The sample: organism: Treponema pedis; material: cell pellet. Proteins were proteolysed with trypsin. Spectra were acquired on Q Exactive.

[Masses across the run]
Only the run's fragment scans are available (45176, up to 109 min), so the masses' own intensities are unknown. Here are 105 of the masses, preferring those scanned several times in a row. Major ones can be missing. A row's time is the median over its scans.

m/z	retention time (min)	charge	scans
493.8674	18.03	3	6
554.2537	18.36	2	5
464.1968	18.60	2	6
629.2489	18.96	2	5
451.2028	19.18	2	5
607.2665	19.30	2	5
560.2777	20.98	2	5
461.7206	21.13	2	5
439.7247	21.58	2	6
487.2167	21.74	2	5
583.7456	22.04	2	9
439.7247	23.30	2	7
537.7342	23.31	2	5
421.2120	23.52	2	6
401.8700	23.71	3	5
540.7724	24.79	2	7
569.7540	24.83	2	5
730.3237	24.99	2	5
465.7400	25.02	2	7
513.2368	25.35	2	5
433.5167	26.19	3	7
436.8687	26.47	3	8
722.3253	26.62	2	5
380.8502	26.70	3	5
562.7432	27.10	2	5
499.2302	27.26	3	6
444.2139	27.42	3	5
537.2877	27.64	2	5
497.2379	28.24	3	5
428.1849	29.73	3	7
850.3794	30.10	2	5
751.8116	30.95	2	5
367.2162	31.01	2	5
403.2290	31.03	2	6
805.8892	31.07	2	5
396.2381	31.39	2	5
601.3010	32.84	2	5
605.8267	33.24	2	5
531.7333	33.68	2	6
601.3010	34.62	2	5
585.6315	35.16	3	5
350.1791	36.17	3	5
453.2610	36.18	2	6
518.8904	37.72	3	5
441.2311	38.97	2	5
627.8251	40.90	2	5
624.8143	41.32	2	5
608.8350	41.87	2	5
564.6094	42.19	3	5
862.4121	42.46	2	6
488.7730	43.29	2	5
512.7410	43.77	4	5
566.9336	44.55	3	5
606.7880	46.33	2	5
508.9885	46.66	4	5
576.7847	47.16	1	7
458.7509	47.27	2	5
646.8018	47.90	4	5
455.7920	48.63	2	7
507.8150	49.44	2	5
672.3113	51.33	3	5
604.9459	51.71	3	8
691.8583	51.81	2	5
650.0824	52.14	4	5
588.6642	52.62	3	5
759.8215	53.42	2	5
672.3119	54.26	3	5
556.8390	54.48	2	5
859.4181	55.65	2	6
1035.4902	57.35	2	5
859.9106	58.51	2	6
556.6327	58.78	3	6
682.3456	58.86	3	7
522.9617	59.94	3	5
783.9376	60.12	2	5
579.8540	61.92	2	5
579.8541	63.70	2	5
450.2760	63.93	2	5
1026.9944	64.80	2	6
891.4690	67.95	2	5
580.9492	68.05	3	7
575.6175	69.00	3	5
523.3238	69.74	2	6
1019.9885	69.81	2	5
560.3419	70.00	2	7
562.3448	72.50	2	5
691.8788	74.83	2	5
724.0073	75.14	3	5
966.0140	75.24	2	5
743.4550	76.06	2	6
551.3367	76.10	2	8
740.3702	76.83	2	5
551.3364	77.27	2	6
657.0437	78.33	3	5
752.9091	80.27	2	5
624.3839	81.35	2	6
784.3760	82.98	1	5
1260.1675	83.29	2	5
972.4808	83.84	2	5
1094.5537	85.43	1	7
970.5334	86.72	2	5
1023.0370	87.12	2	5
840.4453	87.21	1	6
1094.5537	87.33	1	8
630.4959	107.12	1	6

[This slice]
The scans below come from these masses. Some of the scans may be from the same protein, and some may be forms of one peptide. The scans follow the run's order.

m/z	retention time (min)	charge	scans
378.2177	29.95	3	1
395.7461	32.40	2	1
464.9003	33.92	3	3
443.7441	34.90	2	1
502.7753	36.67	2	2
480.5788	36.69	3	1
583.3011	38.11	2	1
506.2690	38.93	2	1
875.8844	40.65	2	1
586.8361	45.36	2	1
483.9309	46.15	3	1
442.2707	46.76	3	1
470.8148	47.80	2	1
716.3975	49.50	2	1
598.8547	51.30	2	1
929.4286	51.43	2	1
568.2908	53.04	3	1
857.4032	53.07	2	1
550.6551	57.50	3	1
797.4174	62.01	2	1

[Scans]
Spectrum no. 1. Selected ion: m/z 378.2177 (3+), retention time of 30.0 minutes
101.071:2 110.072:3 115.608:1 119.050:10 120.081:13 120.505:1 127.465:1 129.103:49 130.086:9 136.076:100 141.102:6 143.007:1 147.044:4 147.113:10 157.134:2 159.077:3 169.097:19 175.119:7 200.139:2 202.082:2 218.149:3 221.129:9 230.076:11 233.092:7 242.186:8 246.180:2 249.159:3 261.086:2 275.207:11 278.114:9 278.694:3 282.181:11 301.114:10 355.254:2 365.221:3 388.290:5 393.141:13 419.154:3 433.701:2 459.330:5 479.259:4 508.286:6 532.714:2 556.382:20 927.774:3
Suggested sequence: YNDALPALKK
Probability: 0.99
Source protein: TPR protein (TPE_2785, S5ZRD0, Treponema pedis)
Fragment ions:
101.071 2 unknown
110.072 3 unknown
115.608 1 unknown
119.050 10 unknown
120.081 13 unknown
120.505 1 unknown
127.465 1 unknown
129.103 49 y1-H2O
130.086 9 y1-NH3
136.076 100 imm(Y)
141.102 6 internal PA-CO
143.007 1 unknown
147.044 4 unknown
147.113 10 y1
157.134 2 unknown
159.077 3 unknown
169.097 19 internal PA
175.119 7 unknown
200.139 2 unknown
202.082 2 internal ND-CO
218.149 3 unknown
221.129 9 unknown
230.076 11 internal ND
233.092 7 unknown
242.186 8 internal LK
246.180 2 unknown
249.159 3 unknown
261.086 2 b2-NH3
275.207 11 y2
278.114 9 b2
278.694 3 y5^2
282.181 11 internal ALP
301.114 10 internal NDA
355.254 2 unknown
365.221 3 unknown
388.290 5 y3
393.141 13 b3
419.154 3 unknown
433.701 2 unknown
459.330 5 y4
479.259 4 unknown
508.286 6 unknown
532.714 2 unknown
556.382 20 y5
927.774 3 unknown

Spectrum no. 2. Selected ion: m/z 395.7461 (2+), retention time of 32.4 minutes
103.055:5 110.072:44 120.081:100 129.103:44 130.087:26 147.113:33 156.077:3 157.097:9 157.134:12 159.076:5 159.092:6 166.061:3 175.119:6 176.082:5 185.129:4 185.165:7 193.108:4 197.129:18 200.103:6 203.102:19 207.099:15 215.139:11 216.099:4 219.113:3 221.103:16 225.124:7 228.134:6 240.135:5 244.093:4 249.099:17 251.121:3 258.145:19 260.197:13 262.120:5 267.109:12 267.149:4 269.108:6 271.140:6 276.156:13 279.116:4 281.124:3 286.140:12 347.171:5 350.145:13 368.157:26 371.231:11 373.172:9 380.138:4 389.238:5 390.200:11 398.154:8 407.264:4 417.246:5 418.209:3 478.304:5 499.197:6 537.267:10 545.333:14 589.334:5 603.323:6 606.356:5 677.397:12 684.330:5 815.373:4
Suggested sequence: LAQAFIK
Probability: 0.99
Source protein: TPR protein (TPE_2785, S5ZRD0, Treponema pedis)
Fragment ions:
103.055 5 unknown
110.072 44 unknown
120.081 100 imm(F)
129.103 44 y1-H2O
130.087 26 y1-NH3
147.113 33 y1
156.077 3 unknown
157.097 9 unknown
157.134 12 a2
159.076 5 unknown
159.092 6 unknown
166.061 3 unknown
175.119 6 unknown
176.082 5 unknown
185.129 4 b2
185.165 7 unknown
193.108 4 unknown
197.129 18 unknown
200.103 6 unknown
203.102 19 unknown
207.099 15 unknown
215.139 11 unknown
216.099 4 unknown
219.113 3 unknown
221.103 16 unknown
225.124 7 unknown
228.134 6 unknown
240.135 5 unknown
244.093 4 unknown
249.099 17 unknown
251.121 3 unknown
258.145 19 unknown
260.197 13 y2
262.120 5 unknown
267.109 12 unknown
267.149 4 unknown
269.108 6 unknown
271.140 6 internal AQA
276.156 13 unknown
279.116 4 unknown
281.124 3 unknown
286.140 12 unknown
347.171 5 internal QAF
350.145 13 unknown
368.157 26 unknown
371.231 11 unknown
373.172 9 unknown
380.138 4 unknown
389.238 5 unknown
390.200 11 unknown
398.154 8 unknown
407.264 4 y3
417.246 5 unknown
418.209 3 internal AQAF
478.304 5 y4
499.197 6 unknown
537.267 10 unknown
545.333 14 unknown
589.334 5 y5-NH3
603.323 6 unknown
606.356 5 y5
677.397 12 y6
684.330 5 unknown
815.373 4 unknown
Another precursor seems to contribute: TEHMFFNEK [z=3] - 276.156 y2; 368.157 b3; 390.200 y3; 499.197 b4; 537.267 y4; 684.330 y5; 815.373 y6

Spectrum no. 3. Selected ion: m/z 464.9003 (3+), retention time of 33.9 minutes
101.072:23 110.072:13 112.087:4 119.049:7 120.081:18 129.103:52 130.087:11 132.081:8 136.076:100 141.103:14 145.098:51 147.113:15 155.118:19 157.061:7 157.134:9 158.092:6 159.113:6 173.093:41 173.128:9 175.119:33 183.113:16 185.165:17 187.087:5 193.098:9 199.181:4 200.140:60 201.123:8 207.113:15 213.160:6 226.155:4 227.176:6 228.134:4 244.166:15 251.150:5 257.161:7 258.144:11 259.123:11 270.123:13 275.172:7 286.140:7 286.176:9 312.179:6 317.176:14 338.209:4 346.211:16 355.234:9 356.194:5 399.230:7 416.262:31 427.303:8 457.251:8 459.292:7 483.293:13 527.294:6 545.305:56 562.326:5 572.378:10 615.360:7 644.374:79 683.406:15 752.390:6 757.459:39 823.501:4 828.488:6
Suggested sequence: YAGYTFQHLHR
Probability: 0.80
Other possibilities: something else 0.20
Source protein: TPR protein (TPE_2785, S5ZRD0, Treponema pedis), if the peptide is right
Fragment ions:
101.072 23 imm(Q)
110.072 13 imm(H)
112.087 4 imm(R-NH3)
119.049 7 unknown
120.081 18 imm(F)
129.103 52 unknown
130.087 11 unknown
132.081 8 unknown
136.076 100 imm(Y)
141.103 14 unknown
145.098 51 unknown
147.113 15 unknown
155.118 19 unknown
157.061 7 unknown
157.134 9 unknown
158.092 6 y1-NH3
159.113 6 unknown
173.093 41 unknown
173.128 9 unknown
175.119 33 y1
183.113 16 unknown
185.165 17 unknown
187.087 5 unknown
193.098 9 unknown
199.181 4 unknown
200.140 60 unknown
201.123 8 unknown
207.113 15 a2
213.160 6 unknown
226.155 4 unknown
227.176 6 unknown
228.134 4 unknown
244.166 15 unknown
251.150 5 unknown
257.161 7 unknown
258.144 11 unknown
259.123 11 unknown
270.123 13 unknown
275.172 7 unknown
286.140 7 unknown
286.176 9 unknown
312.179 6 y2
317.176 14 unknown
338.209 4 unknown
346.211 16 unknown
355.234 9 unknown
356.194 5 unknown
399.230 7 unknown
416.262 31 unknown
427.303 8 unknown
457.251 8 unknown
459.292 7 unknown
483.293 13 unknown
527.294 6 unknown
545.305 56 y4-NH3
562.326 5 y4
572.378 10 unknown
615.360 7 unknown
644.374 79 unknown
683.406 15 unknown
752.390 6 unknown
757.459 39 unknown
823.501 4 unknown
828.488 6 unknown
Another precursor seems to contribute: NIQLLAQK [z=2] - 147.113 y1; 228.134 b2; 275.172 y2; 346.211 y3; 356.194 b3; 459.292 y4; 572.378 y5

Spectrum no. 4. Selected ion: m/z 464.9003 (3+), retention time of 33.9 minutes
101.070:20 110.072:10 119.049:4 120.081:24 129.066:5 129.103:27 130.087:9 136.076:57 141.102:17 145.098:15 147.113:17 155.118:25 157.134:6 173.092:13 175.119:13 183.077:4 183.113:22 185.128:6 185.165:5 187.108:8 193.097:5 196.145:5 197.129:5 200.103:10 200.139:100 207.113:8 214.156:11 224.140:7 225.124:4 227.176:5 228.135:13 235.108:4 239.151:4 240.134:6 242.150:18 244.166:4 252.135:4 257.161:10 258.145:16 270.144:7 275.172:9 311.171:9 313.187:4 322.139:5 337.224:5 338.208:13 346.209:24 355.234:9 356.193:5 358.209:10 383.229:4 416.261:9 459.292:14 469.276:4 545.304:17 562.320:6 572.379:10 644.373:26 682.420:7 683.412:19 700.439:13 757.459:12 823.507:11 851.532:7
Suggested sequence: YAGYTFQHLHR
Probability: 0.90
Source protein: TPR protein (TPE_2785, S5ZRD0, Treponema pedis)
Fragment ions:
101.070 20 imm(Q)
110.072 10 imm(H)
119.049 4 unknown
120.081 24 imm(F)
129.066 5 unknown
129.103 27 unknown
130.087 9 unknown
136.076 57 imm(Y)
141.102 17 unknown
145.098 15 unknown
147.113 17 unknown
155.118 25 unknown
157.134 6 unknown
173.092 13 unknown
175.119 13 y1
183.077 4 unknown
183.113 22 unknown
185.128 6 unknown
185.165 5 unknown
187.108 8 unknown
193.097 5 unknown
196.145 5 unknown
197.129 5 unknown
200.103 10 unknown
200.139 100 unknown
207.113 8 a2
214.156 11 unknown
224.140 7 unknown
225.124 4 unknown
227.176 5 unknown
228.135 13 unknown
235.108 4 b2
239.151 4 unknown
240.134 6 unknown
242.150 18 unknown
244.166 4 unknown
252.135 4 unknown
257.161 10 unknown
258.145 16 unknown
270.144 7 unknown
275.172 9 unknown
311.171 9 unknown
313.187 4 unknown
322.139 5 unknown
337.224 5 unknown
338.208 13 unknown
346.209 24 unknown
355.234 9 unknown
356.193 5 unknown
358.209 10 unknown
383.229 4 unknown
416.261 9 unknown
459.292 14 unknown
469.276 4 unknown
545.304 17 y4-NH3
562.320 6 y4
572.379 10 unknown
644.373 26 unknown
682.420 7 unknown
683.412 19 unknown
700.439 13 unknown
757.459 12 unknown
823.507 11 unknown
851.532 7 unknown
Another precursor seems to contribute: NIQLLAQK [z=2] - 147.113 y1; 228.135 b2; 275.172 y2; 346.209 y3; 356.193 b3; 459.292 y4; 469.276 b4; 572.379 y5; 700.439 y6

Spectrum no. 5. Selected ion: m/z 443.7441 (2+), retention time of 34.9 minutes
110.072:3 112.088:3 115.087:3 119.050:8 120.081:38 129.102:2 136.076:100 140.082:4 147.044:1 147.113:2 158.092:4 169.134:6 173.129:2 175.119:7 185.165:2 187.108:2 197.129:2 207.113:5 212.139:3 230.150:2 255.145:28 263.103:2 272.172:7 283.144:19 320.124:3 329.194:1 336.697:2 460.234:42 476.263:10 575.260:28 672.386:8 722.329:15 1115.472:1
Suggested sequence: VDPVFGPR
Probability: 0.99
Source protein: TPR protein (TPE_2785, S5ZRD0, Treponema pedis)
Fragment ions:
110.072 3 unknown
112.088 3 imm(R-NH3)
115.087 3 unknown
119.050 8 unknown
120.081 38 imm(F)
129.102 2 unknown
136.076 100 unknown
140.082 4 unknown
147.044 1 unknown
147.113 2 unknown
158.092 4 y1-NH3
169.134 6 unknown
173.129 2 unknown
175.119 7 y1
185.165 2 unknown
187.108 2 a2
197.129 2 unknown
207.113 5 unknown
212.139 3 unknown
230.150 2 unknown
255.145 28 y2-NH3
263.103 2 unknown
272.172 7 y2
283.144 19 unknown
320.124 3 unknown
329.194 1 y3
336.697 2 y6^2
460.234 42 unknown
476.263 10 y4
575.260 28 unknown
672.386 8 y6
722.329 15 unknown
1115.472 1 unknown

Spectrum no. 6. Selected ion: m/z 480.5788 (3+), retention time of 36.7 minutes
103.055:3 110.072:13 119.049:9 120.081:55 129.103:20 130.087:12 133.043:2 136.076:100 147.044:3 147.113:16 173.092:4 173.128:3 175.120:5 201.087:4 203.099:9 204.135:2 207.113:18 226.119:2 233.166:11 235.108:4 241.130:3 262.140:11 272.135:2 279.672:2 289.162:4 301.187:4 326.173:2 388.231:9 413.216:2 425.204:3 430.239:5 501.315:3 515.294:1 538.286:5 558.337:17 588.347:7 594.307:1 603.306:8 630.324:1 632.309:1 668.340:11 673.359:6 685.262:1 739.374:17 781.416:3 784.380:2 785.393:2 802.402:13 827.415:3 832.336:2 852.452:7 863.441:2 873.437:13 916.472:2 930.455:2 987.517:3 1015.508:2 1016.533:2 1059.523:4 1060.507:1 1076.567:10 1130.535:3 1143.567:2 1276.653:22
Suggested sequence: YAEGRPLDLYDK
Probability: 0.99
Source protein: TPR protein (TPE_2785, S5ZRD0, Treponema pedis)
Fragment ions:
103.055 3 unknown
110.072 13 unknown
119.049 9 unknown
120.081 55 unknown
129.103 20 y1-H2O
130.087 12 y1-NH3
133.043 2 unknown
136.076 100 imm(Y)
147.044 3 unknown
147.113 16 y1
173.092 4 internal AE-CO
173.128 3 unknown
175.120 5 unknown
201.087 4 internal AE
203.099 9 unknown
204.135 2 unknown
207.113 18 a2
226.119 2 unknown
233.166 11 unknown
235.108 4 b2
241.130 3 unknown
262.140 11 y2
272.135 2 unknown
279.672 2 unknown
289.162 4 unknown
301.187 4 unknown
326.173 2 internal PLD
388.231 9 unknown
413.216 2 unknown
425.204 3 y3
430.239 5 unknown
501.315 3 unknown
515.294 1 unknown
538.286 5 y4
558.337 17 unknown
588.347 7 unknown
594.307 1 y10-H2O^2
603.306 8 y10^2
630.324 1 y11-NH3^2
632.309 1 unknown
668.340 11 unknown
673.359 6 unknown
685.262 1 unknown
739.374 17 unknown
781.416 3 unknown
784.380 2 unknown
785.393 2 unknown
802.402 13 unknown
827.415 3 unknown
832.336 2 unknown
852.452 7 unknown
863.441 2 y7
873.437 13 unknown
916.472 2 unknown
930.455 2 unknown
987.517 3 unknown
1015.508 2 b9
1016.533 2 unknown
1059.523 4 unknown
1060.507 1 unknown
1076.567 10 y9
1130.535 3 unknown
1143.567 2 unknown
1276.653 22 y11

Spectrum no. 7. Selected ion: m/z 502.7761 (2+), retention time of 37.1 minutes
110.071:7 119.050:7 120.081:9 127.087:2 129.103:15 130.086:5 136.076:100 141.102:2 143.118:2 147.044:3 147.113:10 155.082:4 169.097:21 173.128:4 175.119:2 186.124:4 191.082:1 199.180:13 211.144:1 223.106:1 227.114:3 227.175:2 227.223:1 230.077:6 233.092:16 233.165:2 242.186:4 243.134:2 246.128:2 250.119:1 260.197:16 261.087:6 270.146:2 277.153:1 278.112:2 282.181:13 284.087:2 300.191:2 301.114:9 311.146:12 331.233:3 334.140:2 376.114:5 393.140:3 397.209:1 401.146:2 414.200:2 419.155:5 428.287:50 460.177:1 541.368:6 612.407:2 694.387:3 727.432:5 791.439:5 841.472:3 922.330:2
Against scan 1, the neutral mass is about 128.09 Da lighter. The peaks in common include that scan's b2, b3 and y1. Moved by the same mass: that scan's y3 to 260.197 (y2 here), y4 to 331.233 (y3 here), y5 to 428.287 (y4 here).
Suggested sequence: YNDALPALK
Probability: 0.99
Source protein: TPR protein (TPE_2785, S5ZRD0, Treponema pedis)
Fragment ions:
110.071 7 unknown
119.050 7 unknown
120.081 9 unknown
127.087 2 unknown
129.103 15 y1-H2O
130.086 5 y1-NH3
136.076 100 imm(Y)
141.102 2 internal PA-CO
143.118 2 unknown
147.044 3 unknown
147.113 10 y1
155.082 4 unknown
169.097 21 internal PA
173.128 4 unknown
175.119 2 unknown
186.124 4 unknown
191.082 1 unknown
199.180 13 unknown
211.144 1 internal LP
223.106 1 unknown
227.114 3 unknown
227.175 2 unknown
227.223 1 unknown
230.077 6 internal ND
233.092 16 unknown
233.165 2 unknown
242.186 4 y2-H2O
243.134 2 unknown
246.128 2 unknown
250.119 1 a2
260.197 16 y2
261.087 6 b2-NH3
270.146 2 unknown
277.153 1 unknown
278.112 2 b2
282.181 13 internal ALP
284.087 2 unknown
300.191 2 unknown
301.114 9 internal NDA
311.146 12 unknown
331.233 3 y3
334.140 2 unknown
376.114 5 b3-NH3
393.140 3 b3
397.209 1 internal DALP
401.146 2 unknown
414.200 2 internal NDAL
419.155 5 unknown
428.287 50 y4
460.177 1 unknown
541.368 6 y5
612.407 2 y6
694.387 3 unknown
727.432 5 y7
791.439 5 unknown
841.472 3 y8
922.330 2 unknown

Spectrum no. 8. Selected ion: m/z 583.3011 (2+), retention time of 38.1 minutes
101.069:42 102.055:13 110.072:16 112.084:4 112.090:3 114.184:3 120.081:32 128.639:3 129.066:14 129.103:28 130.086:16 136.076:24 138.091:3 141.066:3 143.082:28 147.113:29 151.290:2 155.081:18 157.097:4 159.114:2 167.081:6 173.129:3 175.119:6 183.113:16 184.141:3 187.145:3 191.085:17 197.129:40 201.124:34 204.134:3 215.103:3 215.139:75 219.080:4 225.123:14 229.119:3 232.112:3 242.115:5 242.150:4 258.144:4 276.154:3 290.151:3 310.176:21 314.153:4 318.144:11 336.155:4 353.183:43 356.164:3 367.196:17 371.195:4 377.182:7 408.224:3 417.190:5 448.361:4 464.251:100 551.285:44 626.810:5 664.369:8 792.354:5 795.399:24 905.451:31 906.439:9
Suggested sequence: EIQMISPGYK
Probability: 0.99
Source protein: TPR protein (TPE_2785, S5ZRD0, Treponema pedis)
Fragment ions:
101.069 42 imm(Q)
102.055 13 a1
110.072 16 unknown
112.084 4 unknown
112.090 3 unknown
114.184 3 unknown
120.081 32 unknown
128.639 3 unknown
129.066 14 unknown
129.103 28 y1-H2O
130.086 16 y1-NH3
136.076 24 imm(Y)
138.091 3 unknown
141.066 3 unknown
143.082 28 unknown
147.113 29 y1
151.290 2 unknown
155.081 18 internal PG
157.097 4 unknown
159.114 2 unknown
167.081 6 unknown
173.129 3 internal IS-CO
175.119 6 unknown
183.113 16 internal IS-H2O
184.141 3 unknown
187.145 3 unknown
191.085 17 unknown
197.129 40 unknown
201.124 34 internal IS
204.134 3 unknown
215.103 3 unknown
215.139 75 a2
219.080 4 unknown
225.123 14 b2-H2O
229.119 3 unknown
232.112 3 unknown
242.115 5 internal SPG
242.150 4 internal IQ
258.144 4 unknown
276.154 3 unknown
290.151 3 unknown
310.176 21 y2
314.153 4 unknown
318.144 11 internal PGY
336.155 4 unknown
353.183 43 b3-H2O
356.164 3 unknown
367.196 17 y3
371.195 4 b3
377.182 7 unknown
408.224 3 unknown
417.190 5 unknown
448.361 4 unknown
464.251 100 y4
551.285 44 y5
626.810 5 unknown
664.369 8 y6
792.354 5 unknown
795.399 24 y7
905.451 31 y8-H2O
906.439 9 y8-NH3

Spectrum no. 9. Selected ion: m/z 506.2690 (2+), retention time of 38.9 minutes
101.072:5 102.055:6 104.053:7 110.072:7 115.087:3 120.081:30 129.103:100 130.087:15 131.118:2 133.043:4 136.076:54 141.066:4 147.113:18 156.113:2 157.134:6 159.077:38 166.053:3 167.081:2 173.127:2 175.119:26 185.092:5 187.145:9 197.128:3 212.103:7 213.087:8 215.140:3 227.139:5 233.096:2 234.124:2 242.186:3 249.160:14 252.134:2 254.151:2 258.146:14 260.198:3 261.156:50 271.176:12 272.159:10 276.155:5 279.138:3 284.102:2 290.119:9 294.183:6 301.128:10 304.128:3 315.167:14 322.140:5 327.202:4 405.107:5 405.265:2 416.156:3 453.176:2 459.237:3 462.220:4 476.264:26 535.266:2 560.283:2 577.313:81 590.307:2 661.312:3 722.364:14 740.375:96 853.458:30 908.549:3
Suggested sequence: SALYTGMIR
Probability: 0.99
Source protein: TPR protein (TPE_2785, S5ZRD0, Treponema pedis)
Fragment ions:
101.072 5 unknown
102.055 6 unknown
104.053 7 imm(M)
110.072 7 unknown
115.087 3 unknown
120.081 30 unknown
129.103 100 unknown
130.087 15 unknown
131.118 2 unknown
133.043 4 unknown
136.076 54 imm(Y)
141.066 4 b2-H2O
147.113 18 unknown
156.113 2 unknown
157.134 6 unknown
159.077 38 b2
166.053 3 unknown
167.081 2 unknown
173.127 2 unknown
175.119 26 y1
185.092 5 unknown
187.145 9 unknown
197.128 3 unknown
212.103 7 unknown
213.087 8 unknown
215.140 3 unknown
227.139 5 unknown
233.096 2 unknown
234.124 2 unknown
242.186 3 unknown
249.160 14 unknown
252.134 2 unknown
254.151 2 b3-H2O
258.146 14 unknown
260.198 3 unknown
261.156 50 unknown
271.176 12 y2-NH3
272.159 10 b3
276.155 5 unknown
279.138 3 unknown
284.102 2 unknown
290.119 9 internal TGM
294.183 6 unknown
301.128 10 unknown
304.128 3 internal YTG-H2O
315.167 14 unknown
322.140 5 internal YTG
327.202 4 unknown
405.107 5 unknown
405.265 2 unknown
416.156 3 unknown
453.176 2 unknown
459.237 3 y4-NH3
462.220 4 unknown
476.264 26 y4
535.266 2 unknown
560.283 2 y5-NH3
577.313 81 y5
590.307 2 unknown
661.312 3 unknown
722.364 14 y6-H2O
740.375 96 y6
853.458 30 y7
908.549 3 unknown

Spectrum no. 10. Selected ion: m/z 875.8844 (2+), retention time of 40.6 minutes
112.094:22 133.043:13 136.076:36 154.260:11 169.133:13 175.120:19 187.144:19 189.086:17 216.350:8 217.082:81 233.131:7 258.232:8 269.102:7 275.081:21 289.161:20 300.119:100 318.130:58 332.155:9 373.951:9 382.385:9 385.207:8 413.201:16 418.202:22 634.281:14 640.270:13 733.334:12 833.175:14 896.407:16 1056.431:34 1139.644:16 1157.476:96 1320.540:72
Suggested sequence: SETIYTC[Carbamidomethyl]YVTDENR
Probability: 0.99
Source protein: Magnesium transporter MgtE (mgtE, S5ZKX2, Treponema pedis)
Fragment ions:
112.094 22 unknown
133.043 13 imm(C(cam))
136.076 36 imm(Y)
154.260 11 unknown
169.133 13 unknown
175.120 19 y1
187.144 19 unknown
189.086 17 a2
216.350 8 unknown
217.082 81 b2
233.131 7 unknown
258.232 8 unknown
269.102 7 unknown
275.081 21 unknown
289.161 20 y2
300.119 100 b3-H2O
318.130 58 b3
332.155 9 unknown
373.951 9 unknown
382.385 9 unknown
385.207 8 unknown
413.201 16 b4-H2O
418.202 22 y3
634.281 14 y5
640.270 13 unknown
733.334 12 y6
833.175 14 unknown
896.407 16 y7
1056.431 34 y8
1139.644 16 unknown
1157.476 96 y9
1320.540 72 y10

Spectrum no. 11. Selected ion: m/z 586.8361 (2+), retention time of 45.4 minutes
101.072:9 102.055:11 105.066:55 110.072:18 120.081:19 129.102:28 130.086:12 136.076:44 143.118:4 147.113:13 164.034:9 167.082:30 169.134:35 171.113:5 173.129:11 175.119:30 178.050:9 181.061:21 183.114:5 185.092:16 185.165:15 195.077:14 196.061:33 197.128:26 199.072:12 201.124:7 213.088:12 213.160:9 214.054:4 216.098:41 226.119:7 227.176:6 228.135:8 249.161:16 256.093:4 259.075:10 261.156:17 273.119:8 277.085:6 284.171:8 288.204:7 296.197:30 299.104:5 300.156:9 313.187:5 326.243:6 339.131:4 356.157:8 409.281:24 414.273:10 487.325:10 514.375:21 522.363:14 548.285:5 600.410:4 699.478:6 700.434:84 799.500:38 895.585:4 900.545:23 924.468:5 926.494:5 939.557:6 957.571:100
Suggested sequence: SQGTVGELLLR
Probability: 0.99
Source protein: TPR protein (TPE_2785, S5ZRD0, Treponema pedis)
Fragment ions:
101.072 9 imm(Q)
102.055 11 imm(E)
105.066 55 unknown
110.072 18 unknown
120.081 19 unknown
129.102 28 unknown
130.086 12 unknown
136.076 44 unknown
143.118 4 unknown
147.113 13 unknown
164.034 9 unknown
167.082 30 unknown
169.134 35 unknown
171.113 5 unknown
173.129 11 unknown
175.119 30 y1
178.050 9 unknown
181.061 21 unknown
183.114 5 unknown
185.092 16 unknown
185.165 15 unknown
195.077 14 unknown
196.061 33 unknown
197.128 26 unknown
199.072 12 b2-NH3
201.124 7 unknown
213.088 12 unknown
213.160 9 unknown
214.054 4 unknown
216.098 41 b2
226.119 7 unknown
227.176 6 unknown
228.135 8 unknown
249.161 16 unknown
256.093 4 b3-NH3
259.075 10 unknown
261.156 17 unknown
273.119 8 b3
277.085 6 unknown
284.171 8 unknown
288.204 7 y2
296.197 30 unknown
299.104 5 unknown
300.156 9 internal GEL
313.187 5 unknown
326.243 6 unknown
339.131 4 unknown
356.157 8 b4-H2O
409.281 24 unknown
414.273 10 unknown
487.325 10 unknown
514.375 21 y4
522.363 14 unknown
548.285 5 unknown
600.410 4 unknown
699.478 6 unknown
700.434 84 y6
799.500 38 y7
895.585 4 unknown
900.545 23 y8
924.468 5 unknown
926.494 5 unknown
939.557 6 y9-H2O
957.571 100 y9

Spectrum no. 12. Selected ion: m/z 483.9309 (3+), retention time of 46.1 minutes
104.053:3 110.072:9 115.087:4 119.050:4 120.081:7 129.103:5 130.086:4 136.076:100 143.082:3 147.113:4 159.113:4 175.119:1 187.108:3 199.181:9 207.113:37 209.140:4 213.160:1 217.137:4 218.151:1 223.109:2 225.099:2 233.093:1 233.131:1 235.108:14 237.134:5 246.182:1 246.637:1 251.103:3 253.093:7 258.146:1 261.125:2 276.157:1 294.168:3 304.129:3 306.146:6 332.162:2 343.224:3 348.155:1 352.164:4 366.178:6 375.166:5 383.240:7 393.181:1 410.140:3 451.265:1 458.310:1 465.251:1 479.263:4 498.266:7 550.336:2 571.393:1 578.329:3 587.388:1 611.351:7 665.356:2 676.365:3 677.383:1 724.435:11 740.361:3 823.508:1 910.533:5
Suggested sequence: AYAAYSVLIDHVK
Probability: 0.99
Source protein: TPR protein (TPE_2785, S5ZRD0, Treponema pedis)
Fragment ions:
104.053 3 unknown
110.072 9 imm(H)
115.087 4 internal AA-CO
119.050 4 unknown
120.081 7 unknown
129.103 5 y1-H2O
130.086 4 y1-NH3
136.076 100 imm(Y)
143.082 3 internal AA
147.113 4 y1
159.113 4 internal SV-CO
175.119 1 unknown
187.108 3 internal SV
199.181 9 unknown
207.113 37 a2
209.140 4 internal HV-CO
213.160 1 internal VL
217.137 4 unknown
218.151 1 unknown
223.109 2 internal YS-CO
225.099 2 internal DH-CO
233.093 1 internal YS-H2O
233.131 1 unknown
235.108 14 b2
237.134 5 internal HV
246.182 1 y2
246.637 1 unknown
251.103 3 internal YS
253.093 7 internal DH
258.146 1 unknown
261.125 2 unknown
276.157 1 unknown
294.168 3 unknown
304.129 3 unknown
306.146 6 b3
332.162 2 unknown
343.224 3 unknown
348.155 1 unknown
352.164 4 internal DHV
366.178 6 internal IDH
375.166 5 unknown
383.240 7 y3
393.181 1 unknown
410.140 3 unknown
451.265 1 unknown
458.310 1 unknown
465.251 1 unknown
479.263 4 internal LIDH
498.266 7 y4
550.336 2 unknown
571.393 1 unknown
578.329 3 unknown
587.388 1 unknown
611.351 7 y5
665.356 2 unknown
676.365 3 unknown
677.383 1 unknown
724.435 11 y6
740.361 3 unknown
823.508 1 y7
910.533 5 y8

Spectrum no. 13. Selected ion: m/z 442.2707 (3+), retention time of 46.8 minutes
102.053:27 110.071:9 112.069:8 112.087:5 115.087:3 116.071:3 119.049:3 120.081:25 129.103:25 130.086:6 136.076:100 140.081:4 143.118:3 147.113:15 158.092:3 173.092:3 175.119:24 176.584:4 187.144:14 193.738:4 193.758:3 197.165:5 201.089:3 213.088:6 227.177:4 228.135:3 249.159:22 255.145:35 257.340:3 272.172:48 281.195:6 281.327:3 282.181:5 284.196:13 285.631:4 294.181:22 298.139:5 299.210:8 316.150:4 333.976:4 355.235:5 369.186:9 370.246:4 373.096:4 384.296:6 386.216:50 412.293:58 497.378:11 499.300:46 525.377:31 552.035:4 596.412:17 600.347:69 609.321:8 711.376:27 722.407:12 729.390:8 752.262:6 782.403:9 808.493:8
Suggested sequence: KGLLLAETLNPR
Probability: 0.99
Source protein: TPR protein (TPE_2785, S5ZRD0, Treponema pedis)
Fragment ions:
102.053 27 unknown
110.071 9 unknown
112.069 8 unknown
112.087 5 imm(R-NH3)
115.087 3 unknown
116.071 3 unknown
119.049 3 unknown
120.081 25 unknown
129.103 25 unknown
130.086 6 unknown
136.076 100 unknown
140.081 4 unknown
143.118 3 unknown
147.113 15 unknown
158.092 3 y1-NH3
173.092 3 internal AE-CO
175.119 24 y1
176.584 4 unknown
187.144 14 unknown
193.738 4 unknown
193.758 3 unknown
197.165 5 unknown
201.089 3 internal AE
213.088 6 unknown
227.177 4 internal LL
228.135 3 internal LN
249.159 22 unknown
255.145 35 y2-NH3
257.340 3 unknown
272.172 48 y2
281.195 6 b3-H2O
281.327 3 unknown
282.181 5 b3-NH3
284.196 13 internal GLL
285.631 4 unknown
294.181 22 unknown
298.139 5 unknown
299.210 8 b3
316.150 4 unknown
333.976 4 unknown
355.235 5 unknown
369.186 9 y3-NH3
370.246 4 unknown
373.096 4 unknown
384.296 6 a4
386.216 50 y3
412.293 58 b4
497.378 11 unknown
499.300 46 y4
525.377 31 b5
552.035 4 unknown
596.412 17 b6
600.347 69 y5
609.321 8 unknown
711.376 27 y6-H2O
722.407 12 unknown
729.390 8 y6
752.262 6 unknown
782.403 9 unknown
808.493 8 b8-H2O

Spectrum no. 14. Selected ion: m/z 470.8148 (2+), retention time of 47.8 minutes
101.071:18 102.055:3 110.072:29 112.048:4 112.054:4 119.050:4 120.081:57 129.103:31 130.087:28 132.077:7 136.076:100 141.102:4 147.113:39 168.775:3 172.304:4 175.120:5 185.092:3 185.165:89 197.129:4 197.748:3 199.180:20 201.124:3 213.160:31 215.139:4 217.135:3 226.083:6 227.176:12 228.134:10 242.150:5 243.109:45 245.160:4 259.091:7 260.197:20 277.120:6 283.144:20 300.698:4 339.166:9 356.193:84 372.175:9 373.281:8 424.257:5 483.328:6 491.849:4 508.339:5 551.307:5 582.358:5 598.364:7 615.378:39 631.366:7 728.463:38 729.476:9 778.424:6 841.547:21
Suggested sequence: VLINQLLK
Probability: 0.99
Source protein: Magnesium transporter MgtE (mgtE, S5ZKX2, Treponema pedis)
Fragment ions:
101.071 18 imm(Q)
102.055 3 unknown
110.072 29 unknown
112.048 4 unknown
112.054 4 unknown
119.050 4 unknown
120.081 57 unknown
129.103 31 y1-H2O
130.087 28 y1-NH3
132.077 7 unknown
136.076 100 unknown
141.102 4 unknown
147.113 39 y1
168.775 3 unknown
172.304 4 unknown
175.120 5 unknown
185.092 3 unknown
185.165 89 a2
197.129 4 unknown
197.748 3 unknown
199.180 20 unknown
201.124 3 unknown
213.160 31 b2
215.139 4 unknown
217.135 3 unknown
226.083 6 unknown
227.176 12 unknown
228.134 10 unknown
242.150 5 unknown
243.109 45 unknown
245.160 4 unknown
259.091 7 unknown
260.197 20 y2
277.120 6 unknown
283.144 20 unknown
300.698 4 unknown
339.166 9 unknown
356.193 84 internal INQ
372.175 9 unknown
373.281 8 y3
424.257 5 unknown
483.328 6 y4-H2O
491.849 4 unknown
508.339 5 unknown
551.307 5 unknown
582.358 5 unknown
598.364 7 unknown
615.378 39 y5
631.366 7 unknown
728.463 38 y6
729.476 9 unknown
778.424 6 unknown
841.547 21 y7

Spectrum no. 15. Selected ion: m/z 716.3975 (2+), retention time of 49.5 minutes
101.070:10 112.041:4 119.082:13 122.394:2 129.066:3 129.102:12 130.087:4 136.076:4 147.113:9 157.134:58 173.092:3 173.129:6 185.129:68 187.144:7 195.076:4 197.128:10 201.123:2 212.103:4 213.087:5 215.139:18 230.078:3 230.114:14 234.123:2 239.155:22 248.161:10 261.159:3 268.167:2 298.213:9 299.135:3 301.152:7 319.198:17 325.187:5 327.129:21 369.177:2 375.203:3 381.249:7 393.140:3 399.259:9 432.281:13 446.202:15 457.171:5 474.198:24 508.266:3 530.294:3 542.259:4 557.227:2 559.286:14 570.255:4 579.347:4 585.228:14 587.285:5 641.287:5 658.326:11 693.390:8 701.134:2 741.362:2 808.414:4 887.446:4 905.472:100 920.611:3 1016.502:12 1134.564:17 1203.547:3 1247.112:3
Suggested sequence: ALITQPDNFLATK
Probability: 0.99
Source protein: TPR protein (TPE_2785, S5ZRD0, Treponema pedis)
Fragment ions:
101.070 10 imm(Q)
112.041 4 unknown
119.082 13 unknown
122.394 2 unknown
129.066 3 unknown
129.102 12 y1-H2O
130.087 4 y1-NH3
136.076 4 unknown
147.113 9 y1
157.134 58 a2
173.092 3 internal AT
173.129 6 unknown
185.129 68 b2
187.144 7 internal IT-CO
195.076 4 unknown
197.128 10 internal IT-H2O
201.123 2 unknown
212.103 4 internal TQ-H2O
213.087 5 internal PD
215.139 18 internal IT
230.078 3 internal DN
230.114 14 internal TQ
234.123 2 unknown
239.155 22 unknown
248.161 10 y2
261.159 3 internal FL
268.167 2 unknown
298.213 9 b3
299.135 3 unknown
301.152 7 unknown
319.198 17 y3
325.187 5 unknown
327.129 21 internal PDN
369.177 2 unknown
375.203 3 internal NFL
381.249 7 b4-H2O
393.140 3 unknown
399.259 9 b4
432.281 13 y4
446.202 15 unknown
457.171 5 unknown
474.198 24 internal PDNF
508.266 3 y9-H2O^2
530.294 3 unknown
542.259 4 unknown
557.227 2 unknown
559.286 14 y10-NH3^2
570.255 4 unknown
579.347 4 y5
585.228 14 unknown
587.285 5 internal PDNFL
641.287 5 unknown
658.326 11 unknown
693.390 8 y6
701.134 2 unknown
741.362 2 unknown
808.414 4 y7
887.446 4 y8-H2O
905.472 100 y8
920.611 3 unknown
1016.502 12 y9-NH3
1134.564 17 y10
1203.547 3 unknown
1247.112 3 unknown

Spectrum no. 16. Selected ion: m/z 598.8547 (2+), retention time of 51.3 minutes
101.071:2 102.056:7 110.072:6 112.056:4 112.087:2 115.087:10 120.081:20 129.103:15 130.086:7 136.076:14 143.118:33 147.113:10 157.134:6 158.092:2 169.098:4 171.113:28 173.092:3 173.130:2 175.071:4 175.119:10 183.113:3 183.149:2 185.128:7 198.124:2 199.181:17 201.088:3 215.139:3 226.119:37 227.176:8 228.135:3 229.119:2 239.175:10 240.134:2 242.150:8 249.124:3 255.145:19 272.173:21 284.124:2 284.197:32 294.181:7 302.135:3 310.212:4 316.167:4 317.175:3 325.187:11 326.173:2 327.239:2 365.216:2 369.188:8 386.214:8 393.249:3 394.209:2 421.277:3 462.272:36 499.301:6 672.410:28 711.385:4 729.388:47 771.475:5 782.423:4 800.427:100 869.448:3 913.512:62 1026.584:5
Compared with scan 13, this peptide measures about 128.10 Da lighter. Recurring here: scan 13's y1, y2, y3, y4 and y6. Shifted by that mass: that scan's b3 to 171.113 (b2 here), b4 to 284.197 (b3 here).
Suggested sequence: GLLLAETLNPR
Probability: 0.99
Source protein: TPR protein (TPE_2785, S5ZRD0, Treponema pedis)
Fragment ions:
101.071 2 unknown
102.056 7 imm(E)
110.072 6 unknown
112.056 4 unknown
112.087 2 imm(R-NH3)
115.087 10 unknown
120.081 20 unknown
129.103 15 unknown
130.086 7 unknown
136.076 14 unknown
143.118 33 a2
147.113 10 unknown
157.134 6 internal LA-CO
158.092 2 y1-NH3
169.098 4 unknown
171.113 28 b2
173.092 3 internal AE-CO
173.130 2 unknown
175.071 4 unknown
175.119 10 y1
183.113 3 unknown
183.149 2 unknown
185.128 7 internal LA
198.124 2 unknown
199.181 17 internal LL-CO
201.088 3 internal AE
215.139 3 internal TL
226.119 37 unknown
227.176 8 internal LL
228.135 3 internal LN
229.119 2 unknown
239.175 10 unknown
240.134 2 unknown
242.150 8 unknown
249.124 3 unknown
255.145 19 y2-NH3
272.173 21 y2
284.124 2 internal AET-H2O
284.197 32 b3
294.181 7 unknown
302.135 3 internal AET
310.212 4 unknown
316.167 4 unknown
317.175 3 unknown
325.187 11 internal LNP
326.173 2 unknown
327.239 2 unknown
365.216 2 unknown
369.188 8 y3-NH3
386.214 8 y3
393.249 3 unknown
394.209 2 unknown
421.277 3 unknown
462.272 36 unknown
499.301 6 y4
672.410 28 unknown
711.385 4 y6-H2O
729.388 47 y6
771.475 5 unknown
782.423 4 y7-H2O
800.427 100 y7
869.448 3 unknown
913.512 62 y8
1026.584 5 y9

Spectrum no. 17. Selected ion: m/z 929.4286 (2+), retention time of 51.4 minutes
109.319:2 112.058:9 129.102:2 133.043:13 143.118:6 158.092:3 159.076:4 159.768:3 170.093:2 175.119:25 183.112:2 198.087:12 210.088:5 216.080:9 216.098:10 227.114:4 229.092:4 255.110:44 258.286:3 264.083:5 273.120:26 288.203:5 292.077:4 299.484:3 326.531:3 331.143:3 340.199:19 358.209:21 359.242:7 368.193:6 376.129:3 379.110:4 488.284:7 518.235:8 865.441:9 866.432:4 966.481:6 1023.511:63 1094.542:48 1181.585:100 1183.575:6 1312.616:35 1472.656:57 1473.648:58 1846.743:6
Suggested sequence: GGTGIC[Carbamidomethyl]MSAGTFTEEALR
Probability: 0.99
Source protein: TPR protein (TPE_2785, S5ZRD0, Treponema pedis)
Fragment ions:
109.319 2 unknown
112.058 9 unknown
129.102 2 unknown
133.043 13 imm(C(cam))
143.118 6 unknown
158.092 3 y1-NH3
159.076 4 internal GT
159.768 3 unknown
170.093 2 unknown
175.119 25 y1
183.112 2 unknown
198.087 12 b3-H2O
210.088 5 unknown
216.080 9 unknown
216.098 10 b3
227.114 4 unknown
229.092 4 unknown
255.110 44 b4-H2O
258.286 3 unknown
264.083 5 internal C[Carbamidomethyl]M-CO
273.120 26 b4
288.203 5 y2
292.077 4 internal C[Carbamidomethyl]M
299.484 3 unknown
326.531 3 unknown
331.143 3 internal GIC[Carbamidomethyl]
340.199 19 unknown
358.209 21 unknown
359.242 7 y3
368.193 6 b5-H2O
376.129 3 unknown
379.110 4 internal C[Carbamidomethyl]MS
488.284 7 y4
518.235 8 unknown
865.441 9 y7
866.432 4 unknown
966.481 6 y8
1023.511 63 y9
1094.542 48 y10
1181.585 100 y11
1183.575 6 unknown
1312.616 35 y12
1472.656 57 y13
1473.648 58 y13+i
1846.743 6 unknown

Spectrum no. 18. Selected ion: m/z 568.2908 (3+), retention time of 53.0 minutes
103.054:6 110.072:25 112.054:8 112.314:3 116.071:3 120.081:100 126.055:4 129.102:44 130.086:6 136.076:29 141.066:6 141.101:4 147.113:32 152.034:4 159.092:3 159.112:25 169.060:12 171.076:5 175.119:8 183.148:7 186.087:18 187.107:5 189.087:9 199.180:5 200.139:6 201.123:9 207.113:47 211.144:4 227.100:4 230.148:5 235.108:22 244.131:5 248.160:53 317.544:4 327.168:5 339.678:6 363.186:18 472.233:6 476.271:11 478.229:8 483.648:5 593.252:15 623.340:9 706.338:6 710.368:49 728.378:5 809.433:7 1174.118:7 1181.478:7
Suggested sequence: SFKDDITSVSFLDTK
Probability: 0.99
Source protein: Binding-protein-dependent transport system innermembrane protein (TPE_2453, S5ZQI5, Treponema pedis)
Fragment ions:
103.054 6 unknown
110.072 25 unknown
112.054 8 unknown
112.314 3 unknown
116.071 3 y2-NH3^2
120.081 100 imm(F)
126.055 4 unknown
129.102 44 y1-H2O
130.086 6 y1-NH3
136.076 29 unknown
141.066 6 unknown
141.101 4 unknown
147.113 32 y1
152.034 4 unknown
159.092 3 unknown
159.112 25 internal SV-CO
169.060 12 unknown
171.076 5 internal TS-H2O
175.119 8 unknown
183.148 7 unknown
186.087 18 unknown
187.107 5 internal SV
189.087 9 internal TS
199.180 5 unknown
200.139 6 unknown
201.123 9 unknown
207.113 47 a2
211.144 4 unknown
227.100 4 unknown
230.148 5 y2-H2O
235.108 22 b2
244.131 5 internal KD
248.160 53 y2
317.544 4 unknown
327.168 5 unknown
339.678 6 unknown
363.186 18 y3
472.233 6 unknown
476.271 11 y4
478.229 8 b4
483.648 5 unknown
593.252 15 b5
623.340 9 y5
706.338 6 b6
710.368 49 y6
728.378 5 unknown
809.433 7 y7
1174.118 7 unknown
1181.478 7 unknown

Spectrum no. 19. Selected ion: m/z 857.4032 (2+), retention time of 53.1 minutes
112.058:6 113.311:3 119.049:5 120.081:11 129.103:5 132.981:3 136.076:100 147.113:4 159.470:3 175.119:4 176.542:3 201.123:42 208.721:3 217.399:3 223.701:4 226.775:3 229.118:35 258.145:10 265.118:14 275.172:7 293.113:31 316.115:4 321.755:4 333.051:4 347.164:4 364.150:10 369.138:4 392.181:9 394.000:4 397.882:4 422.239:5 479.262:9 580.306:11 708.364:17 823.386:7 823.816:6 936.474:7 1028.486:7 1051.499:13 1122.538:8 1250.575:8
Suggested sequence: DLYEAADIDGATGFQK
Probability: 0.99
Source protein: Binding-protein-dependent transport system innermembrane protein (TPE_2453, S5ZQI5, Treponema pedis)
Fragment ions:
112.058 6 unknown
113.311 3 unknown
119.049 5 unknown
120.081 11 imm(F)
129.103 5 y1-H2O
132.981 3 unknown
136.076 100 imm(Y)
147.113 4 y1
159.470 3 unknown
175.119 4 unknown
176.542 3 unknown
201.123 42 a2
208.721 3 unknown
217.399 3 unknown
223.701 4 unknown
226.775 3 unknown
229.118 35 b2
258.145 10 y2-NH3
265.118 14 internal YE-CO
275.172 7 y2
293.113 31 internal YE
316.115 4 unknown
321.755 4 unknown
333.051 4 unknown
347.164 4 unknown
364.150 10 internal YEA
369.138 4 unknown
392.181 9 b3
394.000 4 unknown
397.882 4 unknown
422.239 5 y3
479.262 9 y4
580.306 11 y5
708.364 17 y7
823.386 7 y8
823.816 6 unknown
936.474 7 y9
1028.486 7 unknown
1051.499 13 y10
1122.538 8 y11
1250.575 8 unknown

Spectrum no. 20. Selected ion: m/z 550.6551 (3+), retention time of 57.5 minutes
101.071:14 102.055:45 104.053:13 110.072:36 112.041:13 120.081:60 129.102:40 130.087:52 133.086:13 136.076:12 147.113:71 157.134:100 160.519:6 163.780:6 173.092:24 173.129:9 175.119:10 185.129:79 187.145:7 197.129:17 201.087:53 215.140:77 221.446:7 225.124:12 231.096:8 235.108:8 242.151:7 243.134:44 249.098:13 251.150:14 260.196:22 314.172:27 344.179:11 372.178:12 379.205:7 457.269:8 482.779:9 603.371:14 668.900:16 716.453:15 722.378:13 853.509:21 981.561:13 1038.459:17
Suggested sequence: IAELEIQHITELIK
Probability: 0.99
Source protein: Binding-protein-dependent transport system innermembrane protein (TPE_2453, S5ZQI5, Treponema pedis)
Fragment ions:
101.071 14 imm(Q)
102.055 45 imm(E)
104.053 13 unknown
110.072 36 imm(H)
112.041 13 unknown
120.081 60 unknown
129.102 40 y1-H2O
130.087 52 y1-NH3
133.086 13 unknown
136.076 12 unknown
147.113 71 y1
157.134 100 a2
160.519 6 unknown
163.780 6 unknown
173.092 24 internal AE-CO
173.129 9 unknown
175.119 10 unknown
185.129 79 b2
187.145 7 y3^2
197.129 17 internal IT-H2O
201.087 53 internal AE
215.140 77 internal IT
221.446 7 unknown
225.124 12 internal EL-H2O
231.096 8 internal TE
235.108 8 unknown
242.151 7 internal IQ
243.134 44 internal EL
249.098 13 unknown
251.150 14 internal HI
260.196 22 y2
314.172 27 b3
344.179 11 internal ITE
372.178 12 internal ELE
379.205 7 unknown
457.269 8 internal ITEL
482.779 9 y8-NH3^2
603.371 14 y5
668.900 16 y11^2
716.453 15 y6
722.378 13 unknown
853.509 21 y7
981.561 13 y8
1038.459 17 unknown

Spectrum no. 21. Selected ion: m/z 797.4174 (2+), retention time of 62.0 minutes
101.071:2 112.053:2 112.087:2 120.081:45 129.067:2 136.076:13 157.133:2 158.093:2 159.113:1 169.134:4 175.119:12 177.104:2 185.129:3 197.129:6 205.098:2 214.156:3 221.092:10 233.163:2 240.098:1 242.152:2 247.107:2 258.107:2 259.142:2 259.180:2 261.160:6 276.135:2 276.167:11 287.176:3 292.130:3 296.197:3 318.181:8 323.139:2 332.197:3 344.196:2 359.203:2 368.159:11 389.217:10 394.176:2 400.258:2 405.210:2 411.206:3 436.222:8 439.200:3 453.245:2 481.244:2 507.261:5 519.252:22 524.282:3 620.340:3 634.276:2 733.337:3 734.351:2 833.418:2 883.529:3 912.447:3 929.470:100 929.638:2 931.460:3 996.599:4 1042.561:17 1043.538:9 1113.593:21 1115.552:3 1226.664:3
Suggested sequence: YGFLALPVVDNETR
Probability: 0.99
Source protein: Magnesium transporter MgtE (mgtE, S5ZKX2, Treponema pedis)
Fragment ions:
101.071 2 unknown
112.053 2 unknown
112.087 2 imm(R-NH3)
120.081 45 imm(F)
129.067 2 unknown
136.076 13 imm(Y)
157.133 2 internal LA-CO
158.093 2 y1-NH3
159.113 1 unknown
169.134 4 internal PV-CO
175.119 12 y1
177.104 2 internal GF-CO
185.129 3 internal LA
197.129 6 internal PV
205.098 2 internal GF
214.156 3 unknown
221.092 10 b2
233.163 2 internal FL-CO
240.098 1 unknown
242.152 2 unknown
247.107 2 unknown
258.107 2 unknown
259.142 2 y2-NH3
259.180 2 unknown
261.160 6 internal FL
276.135 2 unknown
276.167 11 y2
287.176 3 unknown
292.130 3 unknown
296.197 3 internal PVV
318.181 8 internal GFL
323.139 2 unknown
332.197 3 internal FLA
344.196 2 unknown
359.203 2 unknown
368.159 11 b3
389.217 10 internal GFLA
394.176 2 unknown
400.258 2 unknown
405.210 2 y3
411.206 3 unknown
436.222 8 unknown
439.200 3 unknown
453.245 2 unknown
481.244 2 b4
507.261 5 unknown
519.252 22 y4
524.282 3 unknown
620.340 3 unknown
634.276 2 y5
733.337 3 y6
734.351 2 unknown
833.418 2 unknown
883.529 3 unknown
912.447 3 y8-NH3
929.470 100 y8
929.638 2 unknown
931.460 3 unknown
996.599 4 unknown
1042.561 17 y9
1043.538 9 unknown
1113.593 21 y10
1115.552 3 unknown
1226.664 3 y11

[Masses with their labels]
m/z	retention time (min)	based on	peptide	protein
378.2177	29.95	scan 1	YNDALPALKK	TPR protein (S5ZRD0)
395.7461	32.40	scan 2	LAQAFIK	TPR protein (S5ZRD0)
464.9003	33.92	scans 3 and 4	YAGYTFQHLHR	TPR protein (S5ZRD0)
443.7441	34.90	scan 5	VDPVFGPR	TPR protein (S5ZRD0)
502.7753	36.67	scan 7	YNDALPALK	TPR protein (S5ZRD0)
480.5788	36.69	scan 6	YAEGRPLDLYDK	TPR protein (S5ZRD0)
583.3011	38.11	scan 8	EIQMISPGYK	TPR protein (S5ZRD0)
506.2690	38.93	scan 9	SALYTGMIR	TPR protein (S5ZRD0)
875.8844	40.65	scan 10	SETIYTC[Carbamidomethyl]YVTDENR	mgtE
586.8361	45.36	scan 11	SQGTVGELLLR	TPR protein (S5ZRD0)
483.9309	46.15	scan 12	AYAAYSVLIDHVK	TPR protein (S5ZRD0)
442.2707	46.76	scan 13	KGLLLAETLNPR	TPR protein (S5ZRD0)
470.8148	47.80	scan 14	VLINQLLK	mgtE
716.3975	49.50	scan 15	ALITQPDNFLATK	TPR protein (S5ZRD0)
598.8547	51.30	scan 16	GLLLAETLNPR	TPR protein (S5ZRD0)
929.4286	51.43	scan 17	GGTGIC[Carbamidomethyl]MSAGTFTEEALR	TPR protein (S5ZRD0)
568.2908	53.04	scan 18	SFKDDITSVSFLDTK	Binding-protein-dependent transport system innermembrane protein (S5ZQI5)
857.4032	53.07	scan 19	DLYEAADIDGATGFQK	Binding-protein-dependent transport system innermembrane protein (S5ZQI5)
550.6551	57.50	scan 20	IAELEIQHITELIK	Binding-protein-dependent transport system innermembrane protein (S5ZQI5)
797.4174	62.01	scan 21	YGFLALPVVDNETR	mgtE

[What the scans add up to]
- Scans 1, 2, 4, 5, 6, 7, 8, 9, 11, 12, 13, 15, 16 and 17: 14 peptides of TPR protein (TPE_2785, S5ZRD0, Treponema pedis). These scans cover residues 77-89, 118-129, 157-190, 227-243, 277-283, 296-305, 385-395 and 406-435 of its 446 residues. Scan 3 may belong here too.
- Scans 10, 14 and 21: 3 peptides of Magnesium transporter MgtE (mgtE, S5ZKX2, Treponema pedis). These scans cover residues 120-127, 164-177 and 224-237 of its 452 residues.
- Scans 18, 19 and 20: 3 peptides of Binding-protein-dependent transport system innermembrane protein (TPE_2453, S5ZQI5, Treponema pedis). These scans cover residues 113-126, 199-213 and 562-577 of its 641 residues.